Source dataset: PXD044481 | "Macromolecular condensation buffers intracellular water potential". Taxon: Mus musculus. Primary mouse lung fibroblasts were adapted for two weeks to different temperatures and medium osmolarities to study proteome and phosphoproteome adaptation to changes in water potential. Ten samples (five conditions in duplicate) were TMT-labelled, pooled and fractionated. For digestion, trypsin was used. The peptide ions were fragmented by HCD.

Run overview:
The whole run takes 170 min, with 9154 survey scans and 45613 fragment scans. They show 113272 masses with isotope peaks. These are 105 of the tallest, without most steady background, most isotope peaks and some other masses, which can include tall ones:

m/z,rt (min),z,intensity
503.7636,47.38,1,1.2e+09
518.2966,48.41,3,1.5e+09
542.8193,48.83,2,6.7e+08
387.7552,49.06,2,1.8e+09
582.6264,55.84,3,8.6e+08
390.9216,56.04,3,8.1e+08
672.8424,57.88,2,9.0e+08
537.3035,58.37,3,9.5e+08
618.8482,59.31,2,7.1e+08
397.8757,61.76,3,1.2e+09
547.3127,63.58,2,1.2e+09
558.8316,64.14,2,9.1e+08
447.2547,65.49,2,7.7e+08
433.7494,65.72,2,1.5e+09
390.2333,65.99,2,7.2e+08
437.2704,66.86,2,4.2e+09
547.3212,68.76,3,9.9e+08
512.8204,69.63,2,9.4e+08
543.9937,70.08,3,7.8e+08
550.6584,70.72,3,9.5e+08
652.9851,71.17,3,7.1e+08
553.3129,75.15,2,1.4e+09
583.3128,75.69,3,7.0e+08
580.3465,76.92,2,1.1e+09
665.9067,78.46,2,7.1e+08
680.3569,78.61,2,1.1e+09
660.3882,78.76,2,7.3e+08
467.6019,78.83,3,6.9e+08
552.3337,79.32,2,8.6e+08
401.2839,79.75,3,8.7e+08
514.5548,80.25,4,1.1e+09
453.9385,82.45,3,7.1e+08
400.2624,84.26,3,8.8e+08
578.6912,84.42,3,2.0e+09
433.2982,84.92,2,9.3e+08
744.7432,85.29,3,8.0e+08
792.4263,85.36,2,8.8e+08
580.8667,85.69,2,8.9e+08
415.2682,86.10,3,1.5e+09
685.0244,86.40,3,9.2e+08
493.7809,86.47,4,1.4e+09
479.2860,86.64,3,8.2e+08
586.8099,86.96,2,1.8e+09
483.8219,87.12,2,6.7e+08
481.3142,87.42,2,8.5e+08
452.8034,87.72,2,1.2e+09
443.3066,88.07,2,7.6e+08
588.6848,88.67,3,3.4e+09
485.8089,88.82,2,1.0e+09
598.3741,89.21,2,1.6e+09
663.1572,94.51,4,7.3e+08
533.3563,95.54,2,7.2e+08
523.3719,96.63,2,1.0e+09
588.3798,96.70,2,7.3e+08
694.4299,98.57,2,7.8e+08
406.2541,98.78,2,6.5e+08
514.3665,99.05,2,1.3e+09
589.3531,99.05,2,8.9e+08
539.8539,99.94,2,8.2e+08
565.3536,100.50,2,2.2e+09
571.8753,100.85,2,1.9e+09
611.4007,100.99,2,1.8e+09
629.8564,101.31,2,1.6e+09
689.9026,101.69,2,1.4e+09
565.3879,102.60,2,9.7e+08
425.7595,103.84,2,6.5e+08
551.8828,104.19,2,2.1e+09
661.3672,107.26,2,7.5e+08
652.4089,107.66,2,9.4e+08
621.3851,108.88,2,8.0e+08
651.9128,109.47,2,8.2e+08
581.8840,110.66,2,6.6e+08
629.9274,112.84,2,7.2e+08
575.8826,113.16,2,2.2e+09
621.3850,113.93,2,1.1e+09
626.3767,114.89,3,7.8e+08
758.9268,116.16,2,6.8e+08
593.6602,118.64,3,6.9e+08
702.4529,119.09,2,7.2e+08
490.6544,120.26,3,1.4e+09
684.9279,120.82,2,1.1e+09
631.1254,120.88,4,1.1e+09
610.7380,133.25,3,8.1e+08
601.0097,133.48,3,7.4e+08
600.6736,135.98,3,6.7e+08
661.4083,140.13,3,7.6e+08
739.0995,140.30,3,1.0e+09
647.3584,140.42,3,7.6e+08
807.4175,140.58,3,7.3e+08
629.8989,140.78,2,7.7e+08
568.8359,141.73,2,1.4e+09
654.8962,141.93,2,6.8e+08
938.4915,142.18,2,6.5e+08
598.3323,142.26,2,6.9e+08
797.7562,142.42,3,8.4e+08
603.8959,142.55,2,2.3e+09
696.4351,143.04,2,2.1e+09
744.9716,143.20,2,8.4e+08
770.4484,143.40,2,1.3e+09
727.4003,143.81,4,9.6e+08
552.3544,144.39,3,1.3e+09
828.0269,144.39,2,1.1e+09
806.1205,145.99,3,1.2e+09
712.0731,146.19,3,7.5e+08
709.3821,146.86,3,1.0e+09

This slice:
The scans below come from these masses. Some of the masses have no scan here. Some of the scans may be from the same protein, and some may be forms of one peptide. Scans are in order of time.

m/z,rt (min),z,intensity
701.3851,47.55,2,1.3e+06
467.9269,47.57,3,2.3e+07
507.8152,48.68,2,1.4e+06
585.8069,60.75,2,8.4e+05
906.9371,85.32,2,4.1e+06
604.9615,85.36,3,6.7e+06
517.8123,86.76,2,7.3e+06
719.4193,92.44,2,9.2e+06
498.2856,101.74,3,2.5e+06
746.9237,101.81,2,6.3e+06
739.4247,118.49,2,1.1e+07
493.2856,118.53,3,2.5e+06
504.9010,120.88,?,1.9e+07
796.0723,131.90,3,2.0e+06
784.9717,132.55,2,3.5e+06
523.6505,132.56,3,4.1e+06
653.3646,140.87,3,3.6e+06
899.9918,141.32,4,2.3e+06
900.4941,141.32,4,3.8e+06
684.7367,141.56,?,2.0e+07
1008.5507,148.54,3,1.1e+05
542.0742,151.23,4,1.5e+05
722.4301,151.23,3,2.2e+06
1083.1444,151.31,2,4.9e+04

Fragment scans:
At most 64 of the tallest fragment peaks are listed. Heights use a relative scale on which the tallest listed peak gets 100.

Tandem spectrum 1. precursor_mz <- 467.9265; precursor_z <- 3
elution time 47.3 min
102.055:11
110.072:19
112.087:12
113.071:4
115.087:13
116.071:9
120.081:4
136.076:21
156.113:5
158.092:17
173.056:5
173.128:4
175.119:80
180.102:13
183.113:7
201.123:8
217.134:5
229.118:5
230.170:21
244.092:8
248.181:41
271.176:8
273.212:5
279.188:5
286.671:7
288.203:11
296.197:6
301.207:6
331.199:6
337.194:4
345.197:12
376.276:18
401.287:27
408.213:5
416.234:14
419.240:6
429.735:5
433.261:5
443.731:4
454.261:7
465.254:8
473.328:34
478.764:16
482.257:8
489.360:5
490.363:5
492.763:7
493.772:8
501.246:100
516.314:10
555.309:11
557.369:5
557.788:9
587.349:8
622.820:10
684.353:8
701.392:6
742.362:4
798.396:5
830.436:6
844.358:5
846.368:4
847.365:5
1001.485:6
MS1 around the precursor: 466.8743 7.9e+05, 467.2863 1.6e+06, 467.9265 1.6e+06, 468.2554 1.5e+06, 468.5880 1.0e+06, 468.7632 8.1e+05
Match: [TMT6plex]-ADRENADIIR - high
Identified fragments:
imm E: 102.055
imm R-NH3: 112.087
y(1)-NH3: 158.092
y(1): 175.119
int. DI-CO: 201.123
int. DI: 229.118
whole tag: 230.170
int. EN: 244.092
y(2)-NH3: 271.176
a(1): 273.212
b(3)^2: 286.671
y(2): 288.203
b(1): 301.207
y(3): 401.287
b(5)^2: 408.213
b(2): 416.234
b(6)^2: 443.731
y(8)^2: 493.772
b(7)^2: 501.246
y(4): 516.314
b(3)-NH3: 555.309
b(8)^2: 557.788
y(5): 587.349
b(4)-NH3: 684.353
b(5)-NH3: 798.396
y(7): 830.436
b(7): 1001.485

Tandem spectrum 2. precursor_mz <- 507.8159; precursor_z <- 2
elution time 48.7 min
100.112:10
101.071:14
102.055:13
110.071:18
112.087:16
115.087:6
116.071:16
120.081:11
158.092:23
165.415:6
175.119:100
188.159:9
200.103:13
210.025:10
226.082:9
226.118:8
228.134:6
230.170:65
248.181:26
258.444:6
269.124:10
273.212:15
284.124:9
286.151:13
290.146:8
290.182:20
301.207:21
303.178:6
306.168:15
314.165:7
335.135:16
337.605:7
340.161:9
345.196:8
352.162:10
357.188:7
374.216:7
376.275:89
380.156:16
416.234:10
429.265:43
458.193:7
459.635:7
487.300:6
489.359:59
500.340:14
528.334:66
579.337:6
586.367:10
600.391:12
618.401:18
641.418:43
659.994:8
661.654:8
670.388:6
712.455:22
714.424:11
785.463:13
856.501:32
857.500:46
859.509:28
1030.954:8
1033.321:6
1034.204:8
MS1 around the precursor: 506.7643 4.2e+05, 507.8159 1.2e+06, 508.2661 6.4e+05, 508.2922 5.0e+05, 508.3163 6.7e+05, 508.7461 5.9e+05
Match: [TMT6plex]-AQVLAQR - high
Identified fragments:
imm Q: 101.071
imm R-NH3: 112.087
y(1)-NH3: 158.092
y(1): 175.119
whole tag: 230.170
a(1): 273.212
y(2)-NH3: 286.151
b(1): 301.207
y(2): 303.178
y(3)-NH3: 357.188
y(3): 374.216
b(2): 429.265
y(4): 487.300
a(3): 500.340
b(3): 528.334
y(5): 586.367
b(4): 641.418
b(5): 712.455
y(6): 714.424

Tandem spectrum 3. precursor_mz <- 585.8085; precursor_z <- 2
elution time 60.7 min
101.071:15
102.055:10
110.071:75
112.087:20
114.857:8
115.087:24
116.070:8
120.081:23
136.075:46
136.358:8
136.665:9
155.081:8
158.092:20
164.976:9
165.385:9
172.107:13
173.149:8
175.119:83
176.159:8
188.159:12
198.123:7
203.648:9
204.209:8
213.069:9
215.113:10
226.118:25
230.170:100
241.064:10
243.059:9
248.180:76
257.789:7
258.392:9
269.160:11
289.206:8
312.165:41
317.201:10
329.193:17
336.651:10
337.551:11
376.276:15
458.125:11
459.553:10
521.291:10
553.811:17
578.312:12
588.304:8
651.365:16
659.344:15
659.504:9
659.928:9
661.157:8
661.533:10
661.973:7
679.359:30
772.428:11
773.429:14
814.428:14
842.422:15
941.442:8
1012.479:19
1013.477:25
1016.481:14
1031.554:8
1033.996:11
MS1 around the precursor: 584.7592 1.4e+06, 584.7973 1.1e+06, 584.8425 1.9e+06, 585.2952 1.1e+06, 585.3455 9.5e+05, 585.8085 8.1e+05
Match: [TMT6plex]-SGFGTYPGR - high
Identified fragments:
imm R-NH3: 112.087
imm F: 120.081
imm Y: 136.075
y(1)-NH3: 158.092
y(1): 175.119
y(2)-NH3: 215.113
whole tag: 230.170
a(1): 289.206
y(3)-NH3: 312.165
b(1): 317.201
y(3): 329.193
b(3): 521.291
b(4): 578.312
a(5): 651.365
b(5): 679.359
a(6): 814.428
b(6): 842.422

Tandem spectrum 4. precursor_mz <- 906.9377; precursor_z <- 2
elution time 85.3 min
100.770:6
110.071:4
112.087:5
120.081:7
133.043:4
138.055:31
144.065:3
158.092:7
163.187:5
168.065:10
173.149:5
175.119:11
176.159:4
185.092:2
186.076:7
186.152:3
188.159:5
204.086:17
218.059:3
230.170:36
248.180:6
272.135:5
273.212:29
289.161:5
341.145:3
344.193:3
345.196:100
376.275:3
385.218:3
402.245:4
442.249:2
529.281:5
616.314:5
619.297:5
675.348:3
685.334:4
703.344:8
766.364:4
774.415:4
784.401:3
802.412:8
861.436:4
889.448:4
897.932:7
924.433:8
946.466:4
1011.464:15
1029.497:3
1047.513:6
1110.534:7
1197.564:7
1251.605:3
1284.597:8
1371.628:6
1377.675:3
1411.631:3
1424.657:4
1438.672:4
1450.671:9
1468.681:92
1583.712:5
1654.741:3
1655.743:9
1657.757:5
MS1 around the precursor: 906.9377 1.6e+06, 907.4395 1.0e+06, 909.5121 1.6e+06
Match: [TMT6plex]-DPSSSVSGTFGC[Carbamidomethyl]LGGR - high
Identified fragments:
imm R-NH3: 112.087
imm F: 120.081
imm C(cam): 133.043
y(1)-NH3: 158.092
y(1): 175.119
int. PS: 185.092
int. GC[Carbamidomethyl]: 218.059
whole tag: 230.170
y(3)-NH3: 272.135
y(3): 289.161
b(1): 345.196
y(4)-NH3: 385.218
y(4): 402.245
b(2): 442.249
b(3): 529.281
b(4): 616.314
y(6): 619.297
a(5): 675.348
b(5)-H2O: 685.334
b(5): 703.344
y(7): 766.364
a(6): 774.415
b(6)-H2O: 784.401
b(6): 802.412
b(7): 889.448
prec-H2O^2: 897.932
y(9): 924.433
b(8): 946.466
y(10): 1011.464
b(9)-H2O: 1029.497
b(9): 1047.513
y(11): 1110.534
y(12): 1197.564
b(11): 1251.605
y(13): 1284.597
y(14): 1371.628
b(12): 1411.631
y(15)-H2O: 1450.671
y(15): 1468.681

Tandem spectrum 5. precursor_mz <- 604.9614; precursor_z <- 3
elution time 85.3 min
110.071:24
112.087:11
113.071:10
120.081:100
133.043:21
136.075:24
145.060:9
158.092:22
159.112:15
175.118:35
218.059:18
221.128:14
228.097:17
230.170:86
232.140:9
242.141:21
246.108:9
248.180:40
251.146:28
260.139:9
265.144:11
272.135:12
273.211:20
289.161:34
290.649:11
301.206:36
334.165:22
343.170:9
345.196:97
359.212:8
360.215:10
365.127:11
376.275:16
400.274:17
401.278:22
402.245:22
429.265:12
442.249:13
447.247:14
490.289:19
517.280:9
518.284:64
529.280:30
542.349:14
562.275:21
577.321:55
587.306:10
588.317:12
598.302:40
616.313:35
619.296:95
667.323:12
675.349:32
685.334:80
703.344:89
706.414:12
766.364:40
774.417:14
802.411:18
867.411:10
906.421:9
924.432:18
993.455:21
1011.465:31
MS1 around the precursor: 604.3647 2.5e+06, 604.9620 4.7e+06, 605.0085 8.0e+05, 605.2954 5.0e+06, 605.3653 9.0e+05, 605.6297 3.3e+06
The same neutral mass as scan 4, at another charge and at about the same time. The peaks in common include that scan's b(6), y(1), y(3), y(4), y(6), y(7), y(9) and y(10).
Match: [TMT6plex]-DPSSSVSGTFGC[Carbamidomethyl]LGGR - high
Identified fragments:
imm R-NH3: 112.087
imm F: 120.081
imm C(cam): 133.043
int. SG: 145.060
y(1)-NH3: 158.092
y(1): 175.118
int. GC[Carbamidomethyl]: 218.059
int. SGT-H2O: 228.097
whole tag: 230.170
y(2): 232.140
int. SGT: 246.108
y(3)-NH3: 272.135
y(3): 289.161
b(1): 345.196
int. FGC[Carbamidomethyl]: 365.127
y(4): 402.245
b(2): 442.249
b(3): 529.280
y(5): 562.275
a(4): 588.317
b(4)-H2O: 598.302
b(4): 616.313
y(6): 619.296
a(5): 675.349
b(5)-H2O: 685.334
b(5): 703.344
y(7): 766.364
a(6): 774.417
b(6): 802.411
y(8): 867.411
y(9)-H2O: 906.421
y(9): 924.432
y(10)-H2O: 993.455
y(10): 1011.465

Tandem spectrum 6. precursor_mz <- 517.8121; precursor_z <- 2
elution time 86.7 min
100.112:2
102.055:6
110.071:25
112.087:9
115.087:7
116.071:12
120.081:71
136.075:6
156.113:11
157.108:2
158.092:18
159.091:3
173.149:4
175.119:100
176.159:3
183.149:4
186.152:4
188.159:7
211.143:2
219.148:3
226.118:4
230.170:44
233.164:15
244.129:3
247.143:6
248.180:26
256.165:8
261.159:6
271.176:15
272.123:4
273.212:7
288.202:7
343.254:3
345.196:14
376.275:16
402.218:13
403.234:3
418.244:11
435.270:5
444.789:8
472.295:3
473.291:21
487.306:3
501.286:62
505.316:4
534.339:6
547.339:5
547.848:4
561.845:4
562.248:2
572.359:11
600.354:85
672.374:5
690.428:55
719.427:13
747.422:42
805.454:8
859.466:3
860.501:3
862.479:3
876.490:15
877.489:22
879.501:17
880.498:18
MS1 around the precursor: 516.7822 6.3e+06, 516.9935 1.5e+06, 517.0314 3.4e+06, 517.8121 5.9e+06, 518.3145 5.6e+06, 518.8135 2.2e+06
Match: [TMT6plex]-DGVVFIR - high
Identified fragments:
imm R-NH3: 112.087
imm F: 120.081
y(1)-H2O: 157.108
y(1)-NH3: 158.092
y(1): 175.119
int. VF-CO: 219.148
whole tag: 230.170
int. FI-CO: 233.164
int. VF: 247.143
int. GVV: 256.165
int. FI: 261.159
y(2)-NH3: 271.176
y(2): 288.202
b(1): 345.196
b(2): 402.218
int. GVVF: 403.234
y(3)-NH3: 418.244
y(3): 435.270
a(3): 473.291
b(3): 501.286
y(4): 534.339
a(4): 572.359
b(4): 600.354
y(6): 690.428
a(5): 719.427
b(5): 747.422
b(6): 860.501

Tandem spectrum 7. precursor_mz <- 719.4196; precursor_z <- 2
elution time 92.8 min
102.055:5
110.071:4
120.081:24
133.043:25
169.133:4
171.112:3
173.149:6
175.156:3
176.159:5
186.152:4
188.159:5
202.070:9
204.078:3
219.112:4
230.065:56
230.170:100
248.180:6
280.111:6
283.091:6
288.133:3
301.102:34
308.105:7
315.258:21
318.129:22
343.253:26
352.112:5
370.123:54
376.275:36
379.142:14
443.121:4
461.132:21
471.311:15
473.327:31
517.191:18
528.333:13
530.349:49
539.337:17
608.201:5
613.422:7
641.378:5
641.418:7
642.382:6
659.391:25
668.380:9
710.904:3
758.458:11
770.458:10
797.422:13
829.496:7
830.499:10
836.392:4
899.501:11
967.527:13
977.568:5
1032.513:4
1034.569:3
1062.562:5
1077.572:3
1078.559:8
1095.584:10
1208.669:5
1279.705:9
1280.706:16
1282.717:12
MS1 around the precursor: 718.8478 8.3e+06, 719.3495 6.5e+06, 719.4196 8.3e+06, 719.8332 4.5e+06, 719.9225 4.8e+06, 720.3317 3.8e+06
Match: [TMT6plex]-IQGIEEYK[TMT6plex] - high
Identified fragments:
imm E: 102.055
whole tag: 230.170
a(1): 315.258
b(1): 343.253
y(1): 376.275
b(2): 471.311
b(3): 528.333
y(2): 539.337
a(4): 613.422
b(4): 641.418
y(3): 668.380
prec-NH3^2: 710.904
b(5): 770.458
y(4): 797.422
b(6): 899.501
y(6): 967.527
a(7): 1034.569
b(7): 1062.562
y(7)-H2O: 1077.572
y(7)-NH3: 1078.559
y(7): 1095.584

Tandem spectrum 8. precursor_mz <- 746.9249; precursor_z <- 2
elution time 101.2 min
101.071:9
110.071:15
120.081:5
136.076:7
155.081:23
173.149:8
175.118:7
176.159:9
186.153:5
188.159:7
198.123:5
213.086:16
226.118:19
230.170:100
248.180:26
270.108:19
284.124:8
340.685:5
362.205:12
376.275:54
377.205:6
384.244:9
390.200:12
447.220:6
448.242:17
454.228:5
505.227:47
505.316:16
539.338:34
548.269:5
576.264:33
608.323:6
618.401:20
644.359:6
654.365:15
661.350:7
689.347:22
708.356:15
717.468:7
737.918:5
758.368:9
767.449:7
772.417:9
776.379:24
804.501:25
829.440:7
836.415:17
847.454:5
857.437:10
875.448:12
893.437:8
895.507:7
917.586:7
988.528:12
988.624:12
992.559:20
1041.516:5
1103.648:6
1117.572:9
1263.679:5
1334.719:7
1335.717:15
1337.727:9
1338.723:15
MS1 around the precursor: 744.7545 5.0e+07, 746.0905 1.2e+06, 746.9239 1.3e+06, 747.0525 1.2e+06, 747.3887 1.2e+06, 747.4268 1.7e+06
Match: [TMT6plex]-C[Carbamidomethyl]DAISVLEK[TMT6plex] - high
Identified fragments:
whole tag: 230.170
a(1): 362.205
y(1): 376.275
b(1): 390.200
b(2): 505.227
y(2): 505.316
a(3): 548.269
b(3): 576.264
y(3): 618.401
a(4): 661.350
b(4): 689.347
y(4): 717.468
prec-H2O^2: 737.918
b(5)-H2O: 758.368
b(5): 776.379
y(5): 804.501
a(6): 847.454
b(6)-H2O: 857.437
b(6): 875.448
y(6): 917.586
b(7): 988.528
y(7): 988.624
y(8): 1103.648
b(8): 1117.572

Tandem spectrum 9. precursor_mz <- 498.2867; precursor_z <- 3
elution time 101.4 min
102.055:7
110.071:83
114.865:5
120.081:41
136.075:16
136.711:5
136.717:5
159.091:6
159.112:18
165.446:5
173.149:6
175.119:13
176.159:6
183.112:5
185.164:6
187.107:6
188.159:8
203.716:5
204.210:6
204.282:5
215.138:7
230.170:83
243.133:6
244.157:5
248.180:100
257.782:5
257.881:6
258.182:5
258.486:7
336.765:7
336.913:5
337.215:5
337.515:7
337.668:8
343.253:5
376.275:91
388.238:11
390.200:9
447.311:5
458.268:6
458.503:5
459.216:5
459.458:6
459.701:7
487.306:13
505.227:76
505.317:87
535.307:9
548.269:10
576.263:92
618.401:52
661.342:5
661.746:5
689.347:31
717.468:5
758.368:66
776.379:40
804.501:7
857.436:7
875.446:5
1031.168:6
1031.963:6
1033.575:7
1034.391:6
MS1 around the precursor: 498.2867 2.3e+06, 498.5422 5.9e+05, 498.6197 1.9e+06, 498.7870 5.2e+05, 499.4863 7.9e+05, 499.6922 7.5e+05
Same neutral mass as scan 8, at another charge and at about the same time. The peaks in common include that scan's b(4), b(5), b(6), y(1), y(2), y(3), y(4) and y(5).
Match: [TMT6plex]-C[Carbamidomethyl]DAISVLEK[TMT6plex] - high
Identified fragments:
imm E: 102.055
int. SV-CO: 159.112
int. SV: 187.107
int. LE-CO: 215.138
whole tag: 230.170
int. LE: 243.133
y(2)-H2O^2: 244.157
y(1): 376.275
b(1): 390.200
y(2)-H2O: 487.306
b(2): 505.227
y(2): 505.317
a(3): 548.269
b(3): 576.263
y(3): 618.401
b(4): 689.347
y(4): 717.468
b(5)-H2O: 758.368
b(5): 776.379
y(5): 804.501
b(6)-H2O: 857.436
b(6): 875.446

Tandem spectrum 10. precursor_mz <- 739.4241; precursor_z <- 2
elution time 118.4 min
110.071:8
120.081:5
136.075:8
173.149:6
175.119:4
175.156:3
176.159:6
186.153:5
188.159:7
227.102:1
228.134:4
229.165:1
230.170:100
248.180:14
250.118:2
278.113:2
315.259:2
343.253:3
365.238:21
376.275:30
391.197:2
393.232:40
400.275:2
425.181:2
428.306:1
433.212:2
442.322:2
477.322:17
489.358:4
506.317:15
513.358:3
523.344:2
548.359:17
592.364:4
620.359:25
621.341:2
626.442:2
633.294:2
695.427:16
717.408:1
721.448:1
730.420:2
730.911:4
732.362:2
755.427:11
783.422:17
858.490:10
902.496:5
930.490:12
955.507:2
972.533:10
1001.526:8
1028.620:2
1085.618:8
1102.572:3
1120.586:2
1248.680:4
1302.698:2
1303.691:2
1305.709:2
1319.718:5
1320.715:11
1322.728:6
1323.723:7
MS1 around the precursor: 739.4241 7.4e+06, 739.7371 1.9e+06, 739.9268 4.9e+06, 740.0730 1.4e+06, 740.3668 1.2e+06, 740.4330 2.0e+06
Match: [TMT6plex]-YLNYFATK[TMT6plex] - high
Identified fragments:
imm F: 120.081
imm Y: 136.075
int. LN: 228.134
whole tag: 230.170
int. NY-CO: 250.118
int. NY: 278.113
a(1): 365.238
y(1): 376.275
int. LNY: 391.197
b(1): 393.232
int. NYF: 425.181
y(2): 477.322
b(2): 506.317
y(3): 548.359
a(3): 592.364
b(3): 620.359
y(4): 695.427
prec-H2O^2: 730.420
prec-NH3^2: 730.911
a(4): 755.427
b(4): 783.422
y(5): 858.490
a(5): 902.496
b(5): 930.490
y(6)-NH3: 955.507
y(6): 972.533
b(6): 1001.526
y(7): 1085.618
b(7): 1102.572

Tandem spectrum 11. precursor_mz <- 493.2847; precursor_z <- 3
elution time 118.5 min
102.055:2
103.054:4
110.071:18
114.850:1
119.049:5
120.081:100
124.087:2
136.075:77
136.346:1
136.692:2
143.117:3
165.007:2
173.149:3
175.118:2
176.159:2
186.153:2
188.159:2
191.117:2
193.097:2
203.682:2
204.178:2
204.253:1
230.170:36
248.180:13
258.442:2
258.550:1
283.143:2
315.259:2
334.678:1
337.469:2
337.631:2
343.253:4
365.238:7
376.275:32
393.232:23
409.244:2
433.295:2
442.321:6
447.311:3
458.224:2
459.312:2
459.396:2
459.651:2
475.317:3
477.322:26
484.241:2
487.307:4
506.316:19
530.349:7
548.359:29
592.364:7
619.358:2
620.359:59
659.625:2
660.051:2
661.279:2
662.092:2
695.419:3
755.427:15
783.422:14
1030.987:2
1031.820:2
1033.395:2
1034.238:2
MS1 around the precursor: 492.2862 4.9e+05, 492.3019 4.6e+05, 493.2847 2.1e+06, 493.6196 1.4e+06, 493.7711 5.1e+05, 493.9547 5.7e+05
The same neutral mass as scan 10, in a different charge state and at about the same time. The peaks in common include that scan's b(1), b(2), b(3), b(4), y(1), y(2) and y(3).
Match: [TMT6plex]-YLNYFATK[TMT6plex] - high
Identified fragments:
imm F: 120.081
imm Y: 136.075
whole tag: 230.170
a(1): 365.238
y(1): 376.275
b(1): 393.232
y(2)-H2O: 459.312
y(2): 477.322
b(2): 506.316
y(3)-H2O: 530.349
y(3): 548.359
a(3): 592.364
b(3): 620.359
a(4): 755.427
b(4): 783.422

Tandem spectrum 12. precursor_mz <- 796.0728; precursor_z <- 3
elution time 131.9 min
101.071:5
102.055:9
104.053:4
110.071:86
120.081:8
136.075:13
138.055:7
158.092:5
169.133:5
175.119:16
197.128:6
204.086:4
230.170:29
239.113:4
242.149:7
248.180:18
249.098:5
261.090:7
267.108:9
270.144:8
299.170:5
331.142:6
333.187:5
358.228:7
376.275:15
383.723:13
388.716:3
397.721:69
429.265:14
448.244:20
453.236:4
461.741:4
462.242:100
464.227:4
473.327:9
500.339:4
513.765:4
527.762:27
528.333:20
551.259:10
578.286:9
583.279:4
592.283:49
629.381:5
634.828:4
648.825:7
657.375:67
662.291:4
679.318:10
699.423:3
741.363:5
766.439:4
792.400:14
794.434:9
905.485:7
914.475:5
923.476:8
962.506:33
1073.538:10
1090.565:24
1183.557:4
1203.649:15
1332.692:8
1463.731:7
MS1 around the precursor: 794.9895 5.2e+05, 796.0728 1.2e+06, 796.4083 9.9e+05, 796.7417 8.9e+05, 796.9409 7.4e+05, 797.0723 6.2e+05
Match: [TMT6plex]-QAVEHEMEIQGLLQSMGTR - high
Identified fragments:
imm Q: 101.071
imm E: 102.055
imm M: 104.053
imm H: 110.071
y(1)-NH3: 158.092
y(1): 175.119
whole tag: 230.170
int. EH-CO: 239.113
int. IQ: 242.149
int. EH-H2O: 249.098
int. EM: 261.090
int. EH: 267.108
int. IQG: 299.170
y(3): 333.187
b(1): 358.228
b(5)-H2O^2: 388.716
b(5)^2: 397.721
b(2): 429.265
b(6)-H2O^2: 453.236
b(6)^2: 462.242
y(4): 464.227
a(3): 500.339
b(7)^2: 527.762
b(3): 528.333
y(5): 551.259
b(8)-H2O^2: 583.279
b(8)^2: 592.283
a(4): 629.381
b(9)^2: 648.825
b(4): 657.375
y(6)-NH3: 662.291
y(6): 679.318
b(11)^2: 741.363
a(5): 766.439
y(7): 792.400
b(5): 794.434
y(8): 905.485
b(6): 923.476
y(9): 962.506
y(10)-NH3: 1073.538
y(10): 1090.565
b(8): 1183.557
y(11): 1203.649
y(12): 1332.692
y(13): 1463.731

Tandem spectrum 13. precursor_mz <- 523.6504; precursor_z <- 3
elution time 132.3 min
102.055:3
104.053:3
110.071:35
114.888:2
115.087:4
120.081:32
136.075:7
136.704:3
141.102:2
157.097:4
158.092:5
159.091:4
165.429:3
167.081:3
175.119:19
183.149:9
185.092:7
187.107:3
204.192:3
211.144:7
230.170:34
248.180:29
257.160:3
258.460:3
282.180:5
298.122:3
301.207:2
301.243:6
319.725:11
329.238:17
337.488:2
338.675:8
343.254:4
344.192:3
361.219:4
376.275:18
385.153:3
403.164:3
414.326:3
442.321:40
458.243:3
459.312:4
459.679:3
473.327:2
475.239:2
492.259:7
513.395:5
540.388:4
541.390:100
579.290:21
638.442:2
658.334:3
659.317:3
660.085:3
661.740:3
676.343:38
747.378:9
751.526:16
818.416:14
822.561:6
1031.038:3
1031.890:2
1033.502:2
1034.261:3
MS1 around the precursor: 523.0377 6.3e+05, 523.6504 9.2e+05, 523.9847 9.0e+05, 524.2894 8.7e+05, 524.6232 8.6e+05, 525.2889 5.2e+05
Match: [TMT6plex]-VLVPLAAPSMSVR - high
Identified fragments:
imm M: 104.053
int. PS-CO: 157.097
y(1)-NH3: 158.092
int. PS-H2O: 167.081
y(1): 175.119
int. PL-CO: 183.149
int. PS: 185.092
int. SV: 187.107
int. PL: 211.144
whole tag: 230.170
y(2)-NH3: 257.160
int. PLA: 282.180
a(1): 301.243
b(1): 329.238
y(6)^2: 338.675
y(3)-NH3: 344.192
y(3): 361.219
int. PSMS: 403.164
a(2): 414.326
b(2): 442.321
y(4): 492.259
a(3): 513.395
b(3): 541.390
y(5): 579.290
b(4): 638.442
y(6)-H2O: 658.334
y(6)-NH3: 659.317
y(6): 676.343
y(7): 747.378
b(5): 751.526
y(8): 818.416
b(6): 822.561

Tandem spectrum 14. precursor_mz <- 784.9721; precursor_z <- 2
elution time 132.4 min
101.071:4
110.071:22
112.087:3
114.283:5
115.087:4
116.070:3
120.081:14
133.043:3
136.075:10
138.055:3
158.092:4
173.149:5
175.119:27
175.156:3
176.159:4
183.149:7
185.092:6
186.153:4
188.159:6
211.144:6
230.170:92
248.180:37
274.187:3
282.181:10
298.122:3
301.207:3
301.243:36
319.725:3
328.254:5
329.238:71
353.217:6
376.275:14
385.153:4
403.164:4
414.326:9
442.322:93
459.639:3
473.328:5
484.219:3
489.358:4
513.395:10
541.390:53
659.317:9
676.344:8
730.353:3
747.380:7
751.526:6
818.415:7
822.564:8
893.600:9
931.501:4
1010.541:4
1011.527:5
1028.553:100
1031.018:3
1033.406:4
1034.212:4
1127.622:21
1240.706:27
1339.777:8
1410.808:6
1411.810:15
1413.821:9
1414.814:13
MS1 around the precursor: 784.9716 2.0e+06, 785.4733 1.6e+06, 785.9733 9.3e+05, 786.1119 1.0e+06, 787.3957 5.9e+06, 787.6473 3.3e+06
Same neutral mass as scan 13, at another charge and at about the same time. The peaks in common include scan 13's b(2), b(3), b(5), b(6), y(1), y(6), y(7) and y(8).
Match: [TMT6plex]-VLVPLAAPSMSVR - high
Identified fragments:
imm R-NH3: 112.087
y(1)-NH3: 158.092
y(1): 175.119
int. PL-CO: 183.149
int. PS: 185.092
int. PL: 211.144
whole tag: 230.170
y(2): 274.187
int. PLA: 282.181
a(1): 301.243
b(1): 329.238
int. PLAA: 353.217
int. PSMS: 403.164
a(2): 414.326
b(2): 442.322
a(3): 513.395
b(3): 541.390
y(6)-NH3: 659.317
y(6): 676.344
y(7)-NH3: 730.353
y(7): 747.380
b(5): 751.526
y(8): 818.415
b(6): 822.564
b(7): 893.600
y(9): 931.501
y(10)-H2O: 1010.541
y(10)-NH3: 1011.527
y(10): 1028.553
y(11): 1127.622
y(12): 1240.706

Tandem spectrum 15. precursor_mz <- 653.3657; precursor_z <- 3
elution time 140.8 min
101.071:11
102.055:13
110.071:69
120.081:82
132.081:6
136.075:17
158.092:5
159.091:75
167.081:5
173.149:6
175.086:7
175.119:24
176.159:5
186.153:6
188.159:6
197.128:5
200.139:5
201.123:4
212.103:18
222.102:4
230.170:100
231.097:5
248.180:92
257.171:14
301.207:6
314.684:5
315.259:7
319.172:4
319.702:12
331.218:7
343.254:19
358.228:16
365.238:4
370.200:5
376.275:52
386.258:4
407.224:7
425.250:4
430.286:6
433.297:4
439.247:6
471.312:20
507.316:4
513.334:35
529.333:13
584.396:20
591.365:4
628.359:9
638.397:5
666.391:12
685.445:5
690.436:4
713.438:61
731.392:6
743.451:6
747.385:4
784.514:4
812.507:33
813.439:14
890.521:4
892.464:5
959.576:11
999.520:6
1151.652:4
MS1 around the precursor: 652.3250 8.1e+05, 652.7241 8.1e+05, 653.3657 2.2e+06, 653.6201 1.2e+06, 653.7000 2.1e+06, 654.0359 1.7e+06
Match: [TMT6plex]-QLLEVFWGQDHK[TMT6plex] - high
Identified fragments:
imm Q: 101.071
imm E: 102.055
imm H: 110.071
imm F: 120.081
imm W: 159.091
whole tag: 230.170
y(2)^2: 257.171
y(3)^2: 314.684
b(1): 358.228
y(4)-NH3^2: 370.200
y(1): 376.275
y(5)^2: 407.224
b(2): 471.312
y(2): 513.334
b(3): 584.396
y(3): 628.359
a(4): 685.445
b(4): 713.438
a(5): 784.514
b(5): 812.507
y(5): 813.439
b(6): 959.576
y(6): 999.520

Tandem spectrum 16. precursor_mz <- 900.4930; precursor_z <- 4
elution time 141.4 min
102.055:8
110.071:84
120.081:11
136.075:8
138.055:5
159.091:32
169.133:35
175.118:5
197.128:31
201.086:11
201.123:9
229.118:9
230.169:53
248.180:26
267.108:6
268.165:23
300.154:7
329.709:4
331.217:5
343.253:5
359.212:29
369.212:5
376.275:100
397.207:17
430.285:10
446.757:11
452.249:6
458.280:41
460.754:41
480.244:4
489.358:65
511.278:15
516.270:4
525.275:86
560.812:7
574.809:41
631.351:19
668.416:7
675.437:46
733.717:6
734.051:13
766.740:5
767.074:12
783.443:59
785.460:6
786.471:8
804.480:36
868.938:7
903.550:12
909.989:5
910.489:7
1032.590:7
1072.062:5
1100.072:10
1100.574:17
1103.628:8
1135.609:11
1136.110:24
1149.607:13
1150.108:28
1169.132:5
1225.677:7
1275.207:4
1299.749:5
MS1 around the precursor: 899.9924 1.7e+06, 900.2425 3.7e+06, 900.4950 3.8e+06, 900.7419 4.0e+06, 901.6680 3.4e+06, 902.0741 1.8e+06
Match: [TMT6plex]-EVPLDHEVLLQC[Carbamidomethyl]RPPEGVPVAEVEWLK[TMT6plex] selected as M+2 - fairly high
Identified fragments:
imm E: 102.055
imm H: 110.071
imm W: 159.091
int. VP-CO: 169.133
int. VP: 197.128
int. AE: 201.086
int. LD-CO: 201.123
int. LD: 229.118
whole tag: 230.169
int. HE: 267.108
int. PVA: 268.165
int. VAE: 300.154
y(3)-NH3^2: 329.709
a(1): 331.217
b(1): 359.212
y(1): 376.275
int. PVAE: 397.207
a(2): 430.285
b(2): 458.280
b(6)^2: 460.754
int. PPEGV: 480.244
y(2): 489.358
b(7)-H2O^2: 516.270
b(7)^2: 525.275
b(8)^2: 574.809
b(9)^2: 631.351
b(4): 668.416
y(3): 675.437
b(17)^3: 733.717
b(17)^3 iso1: 734.051
b(18)^3: 766.740
b(18)^3 iso1: 767.074
b(5): 783.443
y(4)-H2O: 786.471
y(4): 804.480
y(5): 903.550
b(13)^2: 909.989
b(13)^2 iso1: 910.489
y(6): 1032.590
b(17)^2: 1100.072
b(17)^2 iso1: 1100.574
y(7): 1103.628
b(18)^2: 1149.607
b(18)^2 iso1: 1150.108
y(9): 1299.749

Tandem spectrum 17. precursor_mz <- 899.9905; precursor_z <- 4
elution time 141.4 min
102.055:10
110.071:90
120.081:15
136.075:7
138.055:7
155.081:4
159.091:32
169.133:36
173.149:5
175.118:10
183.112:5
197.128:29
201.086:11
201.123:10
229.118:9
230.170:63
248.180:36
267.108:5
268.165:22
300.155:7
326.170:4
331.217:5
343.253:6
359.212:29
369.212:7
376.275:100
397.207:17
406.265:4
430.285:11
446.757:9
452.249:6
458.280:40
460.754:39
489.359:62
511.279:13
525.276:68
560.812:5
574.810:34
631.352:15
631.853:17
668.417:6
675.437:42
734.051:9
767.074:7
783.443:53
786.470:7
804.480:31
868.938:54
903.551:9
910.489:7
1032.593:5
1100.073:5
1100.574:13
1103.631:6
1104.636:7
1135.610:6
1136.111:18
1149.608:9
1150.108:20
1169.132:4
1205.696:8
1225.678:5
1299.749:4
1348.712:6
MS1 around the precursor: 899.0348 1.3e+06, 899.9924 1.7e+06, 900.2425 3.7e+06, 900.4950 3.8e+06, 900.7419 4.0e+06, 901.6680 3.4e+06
Match: [TMT6plex]-EVPLDHEVLLQC[Carbamidomethyl]RPPEGVPVAEVEWLK[TMT6plex] - high
Identified fragments:
imm E: 102.055
imm H: 110.071
imm W: 159.091
int. VP-CO: 169.133
int. VP: 197.128
int. AE: 201.086
int. LD-CO: 201.123
int. LD: 229.118
whole tag: 230.170
int. HE: 267.108
int. PVA: 268.165
int. VAE: 300.155
int. PLD: 326.170
a(1): 331.217
b(1): 359.212
y(1): 376.275
int. PVAE: 397.207
a(2): 430.285
b(2): 458.280
b(6)^2: 460.754
y(2): 489.359
b(7)^2: 525.276
b(8)^2: 574.810
b(9)^2: 631.352
b(9)^2 iso1: 631.853
b(4): 668.417
y(3): 675.437
b(5): 783.443
y(4)-H2O: 786.470
y(4): 804.480
y(5): 903.551
y(6): 1032.593
b(17)^2: 1100.073
b(17)^2 iso1: 1100.574
y(7): 1103.631
y(7) iso1: 1104.636
b(18)^2: 1149.608
b(18)^2 iso1: 1150.108
y(9): 1299.749

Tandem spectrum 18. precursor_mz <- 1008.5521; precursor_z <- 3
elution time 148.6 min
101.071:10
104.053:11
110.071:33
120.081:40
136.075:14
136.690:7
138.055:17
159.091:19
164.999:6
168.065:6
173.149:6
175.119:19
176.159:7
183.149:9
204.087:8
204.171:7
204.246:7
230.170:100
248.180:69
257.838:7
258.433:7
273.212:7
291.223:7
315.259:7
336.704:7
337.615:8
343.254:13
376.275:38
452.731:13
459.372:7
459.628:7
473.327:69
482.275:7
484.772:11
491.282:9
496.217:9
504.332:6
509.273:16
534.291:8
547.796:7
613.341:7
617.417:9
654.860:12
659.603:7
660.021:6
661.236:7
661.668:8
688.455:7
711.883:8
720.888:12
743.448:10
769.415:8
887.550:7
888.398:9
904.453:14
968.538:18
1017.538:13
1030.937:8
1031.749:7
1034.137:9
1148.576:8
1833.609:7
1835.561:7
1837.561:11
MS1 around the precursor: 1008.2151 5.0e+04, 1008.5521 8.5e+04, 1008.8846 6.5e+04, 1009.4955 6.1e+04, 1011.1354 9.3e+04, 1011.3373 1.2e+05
Match: [TMT6plex]-LTEAVHTMLTNPLEYLPPWDPK[TMT6plex] - fairly high
Identified fragments:
imm M: 104.053
imm H: 110.071
imm Y: 136.075
imm W: 159.091
whole tag: 230.170
a(1): 315.259
b(1): 343.254
y(1): 376.275
y(2): 473.327
b(7)-H2O^2: 482.275
y(6)^2: 484.772
b(7)^2: 491.282
int. PPWD: 496.217
b(8)-H2O^2: 547.796
b(9)^2: 613.341
b(10)-H2O^2: 654.860
b(11)-H2O^2: 711.883
b(11)^2: 720.888
b(5): 743.448
b(12)^2: 769.415
y(6): 968.538

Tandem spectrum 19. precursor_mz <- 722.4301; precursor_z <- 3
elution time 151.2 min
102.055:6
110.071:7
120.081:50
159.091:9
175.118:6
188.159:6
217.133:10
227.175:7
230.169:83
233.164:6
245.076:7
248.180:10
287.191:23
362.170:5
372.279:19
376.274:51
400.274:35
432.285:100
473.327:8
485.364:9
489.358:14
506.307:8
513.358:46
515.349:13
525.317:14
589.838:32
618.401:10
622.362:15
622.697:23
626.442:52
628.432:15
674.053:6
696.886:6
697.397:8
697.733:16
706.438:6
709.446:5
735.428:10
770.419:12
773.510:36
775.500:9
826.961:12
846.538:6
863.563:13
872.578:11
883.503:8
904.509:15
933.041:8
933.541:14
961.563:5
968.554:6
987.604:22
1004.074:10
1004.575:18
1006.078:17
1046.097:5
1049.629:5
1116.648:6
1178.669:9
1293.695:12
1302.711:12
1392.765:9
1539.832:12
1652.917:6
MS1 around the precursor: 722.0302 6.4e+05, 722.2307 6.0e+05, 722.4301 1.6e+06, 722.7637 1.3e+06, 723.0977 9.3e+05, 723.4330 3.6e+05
Match: [TMT6plex]-GLLLFVDEADAFLRK[TMT6plex] - high
Identified fragments:
imm E: 102.055
imm F: 120.081
int. LL: 227.175
whole tag: 230.169
int. DE: 245.076
b(1): 287.191
int. FVD: 362.170
a(2): 372.279
y(1): 376.274
b(2): 400.274
y(5)^2: 432.285
a(3): 485.364
b(3): 513.358
y(2)-NH3: 515.349
y(7)^2: 525.317
y(8)^2: 589.838
b(4): 626.442
y(3)-NH3: 628.432
y(10)^2: 696.886
y(11)^2: 770.419
b(5): 773.510
y(4)-NH3: 775.500
y(12)^2: 826.961
y(5)-NH3: 846.538
y(5): 863.563
b(6): 872.578
y(13)^2: 883.503
y(6)-NH3: 961.563
b(7): 987.604
y(7): 1049.629
b(8): 1116.648
y(8): 1178.669
y(9): 1293.695
b(10): 1302.711
y(10): 1392.765
y(11): 1539.832
y(12): 1652.917

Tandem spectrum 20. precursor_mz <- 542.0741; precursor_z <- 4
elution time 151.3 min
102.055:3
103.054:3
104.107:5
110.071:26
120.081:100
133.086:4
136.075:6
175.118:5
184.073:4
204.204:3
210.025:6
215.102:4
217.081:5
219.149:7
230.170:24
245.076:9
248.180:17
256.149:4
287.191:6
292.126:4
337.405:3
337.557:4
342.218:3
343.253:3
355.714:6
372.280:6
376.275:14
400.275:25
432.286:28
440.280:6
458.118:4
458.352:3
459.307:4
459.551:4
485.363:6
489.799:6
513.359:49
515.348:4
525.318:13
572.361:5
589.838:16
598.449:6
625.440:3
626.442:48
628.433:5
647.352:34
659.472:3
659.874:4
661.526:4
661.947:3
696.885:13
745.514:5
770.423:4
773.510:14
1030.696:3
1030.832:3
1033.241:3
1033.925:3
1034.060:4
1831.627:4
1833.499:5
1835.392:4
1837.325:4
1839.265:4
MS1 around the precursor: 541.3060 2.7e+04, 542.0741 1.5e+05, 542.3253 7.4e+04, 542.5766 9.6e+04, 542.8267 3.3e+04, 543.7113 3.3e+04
The same neutral mass as scan 19, in a different charge state and at about the same time. The peaks in common include that scan's b(4), b(5), y(1), y(5)^2, y(7)^2, y(8)^2, y(10)^2 and y(11)^2.
Match: [TMT6plex]-GLLLFVDEADAFLRK[TMT6plex] - high
Identified fragments:
imm E: 102.055
imm F: 120.081
int. VD: 215.102
int. DE-CO: 217.081
whole tag: 230.170
int. DE: 245.076
b(1): 287.191
a(2): 372.280
y(1): 376.275
b(2): 400.275
y(5)^2: 432.286
a(3): 485.363
y(6)^2: 489.799
b(3): 513.359
y(2)-NH3: 515.348
y(7)^2: 525.318
y(8)^2: 589.838
a(4): 598.449
b(4): 626.442
y(3)-NH3: 628.433
y(9)^2: 647.352
y(10)^2: 696.885
a(5): 745.514
y(11)^2: 770.423
b(5): 773.510

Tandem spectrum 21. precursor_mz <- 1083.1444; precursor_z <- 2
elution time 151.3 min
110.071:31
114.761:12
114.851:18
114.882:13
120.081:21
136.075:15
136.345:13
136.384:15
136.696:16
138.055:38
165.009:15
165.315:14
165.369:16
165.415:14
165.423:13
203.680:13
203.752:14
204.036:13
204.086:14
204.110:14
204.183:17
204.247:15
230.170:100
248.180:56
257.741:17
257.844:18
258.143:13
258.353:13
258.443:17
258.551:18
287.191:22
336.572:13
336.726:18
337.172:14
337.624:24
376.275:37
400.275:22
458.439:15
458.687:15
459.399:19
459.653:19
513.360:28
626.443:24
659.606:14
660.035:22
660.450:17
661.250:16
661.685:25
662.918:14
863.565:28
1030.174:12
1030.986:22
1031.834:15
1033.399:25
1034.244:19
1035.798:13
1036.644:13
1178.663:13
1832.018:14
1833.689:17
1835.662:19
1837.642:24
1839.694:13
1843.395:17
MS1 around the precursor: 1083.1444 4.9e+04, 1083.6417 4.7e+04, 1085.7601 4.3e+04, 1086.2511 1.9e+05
The same neutral mass as scan 19, in a different charge state and at about the same time. The peaks in common include scan 19's b(1), b(2), b(3), b(4), y(1), y(5) and y(8).
Match: [TMT6plex]-GLLLFVDEADAFLRK[TMT6plex] - fairly high
Identified fragments:
imm F: 120.081
whole tag: 230.170
b(1): 287.191
y(1): 376.275
b(2): 400.275
b(3): 513.360
b(4): 626.443
y(5): 863.565
y(8): 1178.663

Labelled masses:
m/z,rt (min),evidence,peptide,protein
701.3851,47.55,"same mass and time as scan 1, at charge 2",[TMT6plex]-ADRENADIIR,Atad3a
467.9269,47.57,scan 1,[TMT6plex]-ADRENADIIR,Atad3a
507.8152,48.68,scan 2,[TMT6plex]-AQVLAQR,Dse
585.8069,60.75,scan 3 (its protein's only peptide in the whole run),[TMT6plex]-SGFGTYPGR,Trim46 (rests on one peptide)
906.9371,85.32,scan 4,[TMT6plex]-DPSSSVSGTFGC[Carbamidomethyl]LGGR,Unc5b
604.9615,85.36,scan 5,[TMT6plex]-DPSSSVSGTFGC[Carbamidomethyl]LGGR,Unc5b
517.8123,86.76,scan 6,[TMT6plex]-DGVVFIR,Dse
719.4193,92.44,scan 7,[TMT6plex]-IQGIEEYK[TMT6plex],Dync1li1
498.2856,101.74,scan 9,[TMT6plex]-C[Carbamidomethyl]DAISVLEK[TMT6plex],Dync1li1
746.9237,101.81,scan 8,[TMT6plex]-C[Carbamidomethyl]DAISVLEK[TMT6plex],Dync1li1
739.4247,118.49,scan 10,[TMT6plex]-YLNYFATK[TMT6plex],Unc5b (or a close relative)
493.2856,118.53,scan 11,[TMT6plex]-YLNYFATK[TMT6plex],Unc5b (or a close relative)
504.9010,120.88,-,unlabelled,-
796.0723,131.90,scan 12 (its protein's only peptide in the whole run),[TMT6plex]-QAVEHEMEIQGLLQSMGTR,Pde4dip (rests on one peptide)
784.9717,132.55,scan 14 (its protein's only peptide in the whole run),[TMT6plex]-VLVPLAAPSMSVR,Cic (rests on one peptide)
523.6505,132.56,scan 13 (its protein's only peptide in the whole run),[TMT6plex]-VLVPLAAPSMSVR,Cic (rests on one peptide)
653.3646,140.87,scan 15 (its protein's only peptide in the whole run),[TMT6plex]-QLLEVFWGQDHK[TMT6plex],Khnyn (rests on one peptide)
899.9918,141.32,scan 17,[TMT6plex]-EVPLDHEVLLQC[Carbamidomethyl]RPPEGVPVAEVEWLK[TMT6plex],Unc5b
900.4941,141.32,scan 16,[TMT6plex]-EVPLDHEVLLQC[Carbamidomethyl]RPPEGVPVAEVEWLK[TMT6plex] selected as M+2,Unc5b
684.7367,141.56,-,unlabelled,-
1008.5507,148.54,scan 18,[TMT6plex]-LTEAVHTMLTNPLEYLPPWDPK[TMT6plex],Dse
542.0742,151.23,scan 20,[TMT6plex]-GLLLFVDEADAFLRK[TMT6plex],Atad3a
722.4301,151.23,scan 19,[TMT6plex]-GLLLFVDEADAFLRK[TMT6plex],Atad3a
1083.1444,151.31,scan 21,[TMT6plex]-GLLLFVDEADAFLRK[TMT6plex],Atad3a

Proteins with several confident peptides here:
- Scans 1, 19, 20 and 21: 2 peptides of ATPase family AAA domain-containing protein 3A (Atad3a, Q925I1). These scans cover residues 198-207 and 404-418 of its 591 residues.
- Scans 2, 6 and 18: 3 peptides of Dermatan-sulfate epimerase (Dse, Q8BLI4). These scans cover residues 71-92, 532-538 and 841-847 of its 958 residues.
- Scans 4, 5, 10, 11, 16 and 17: 3 peptides of Netrin receptor UNC5B (Unc5b, Q8K1S3). These scans cover residues 163-189, 540-555 and 892-899 of its 945 residues. 1 of the peptides could also come from a close relative.
- Scans 7, 8 and 9: 2 peptides of Cytoplasmic dynein 1 light intermediate chain 1 (Dync1li1, Q8R1Q8). These scans cover residues 87-94 and 247-255 of its 523 residues.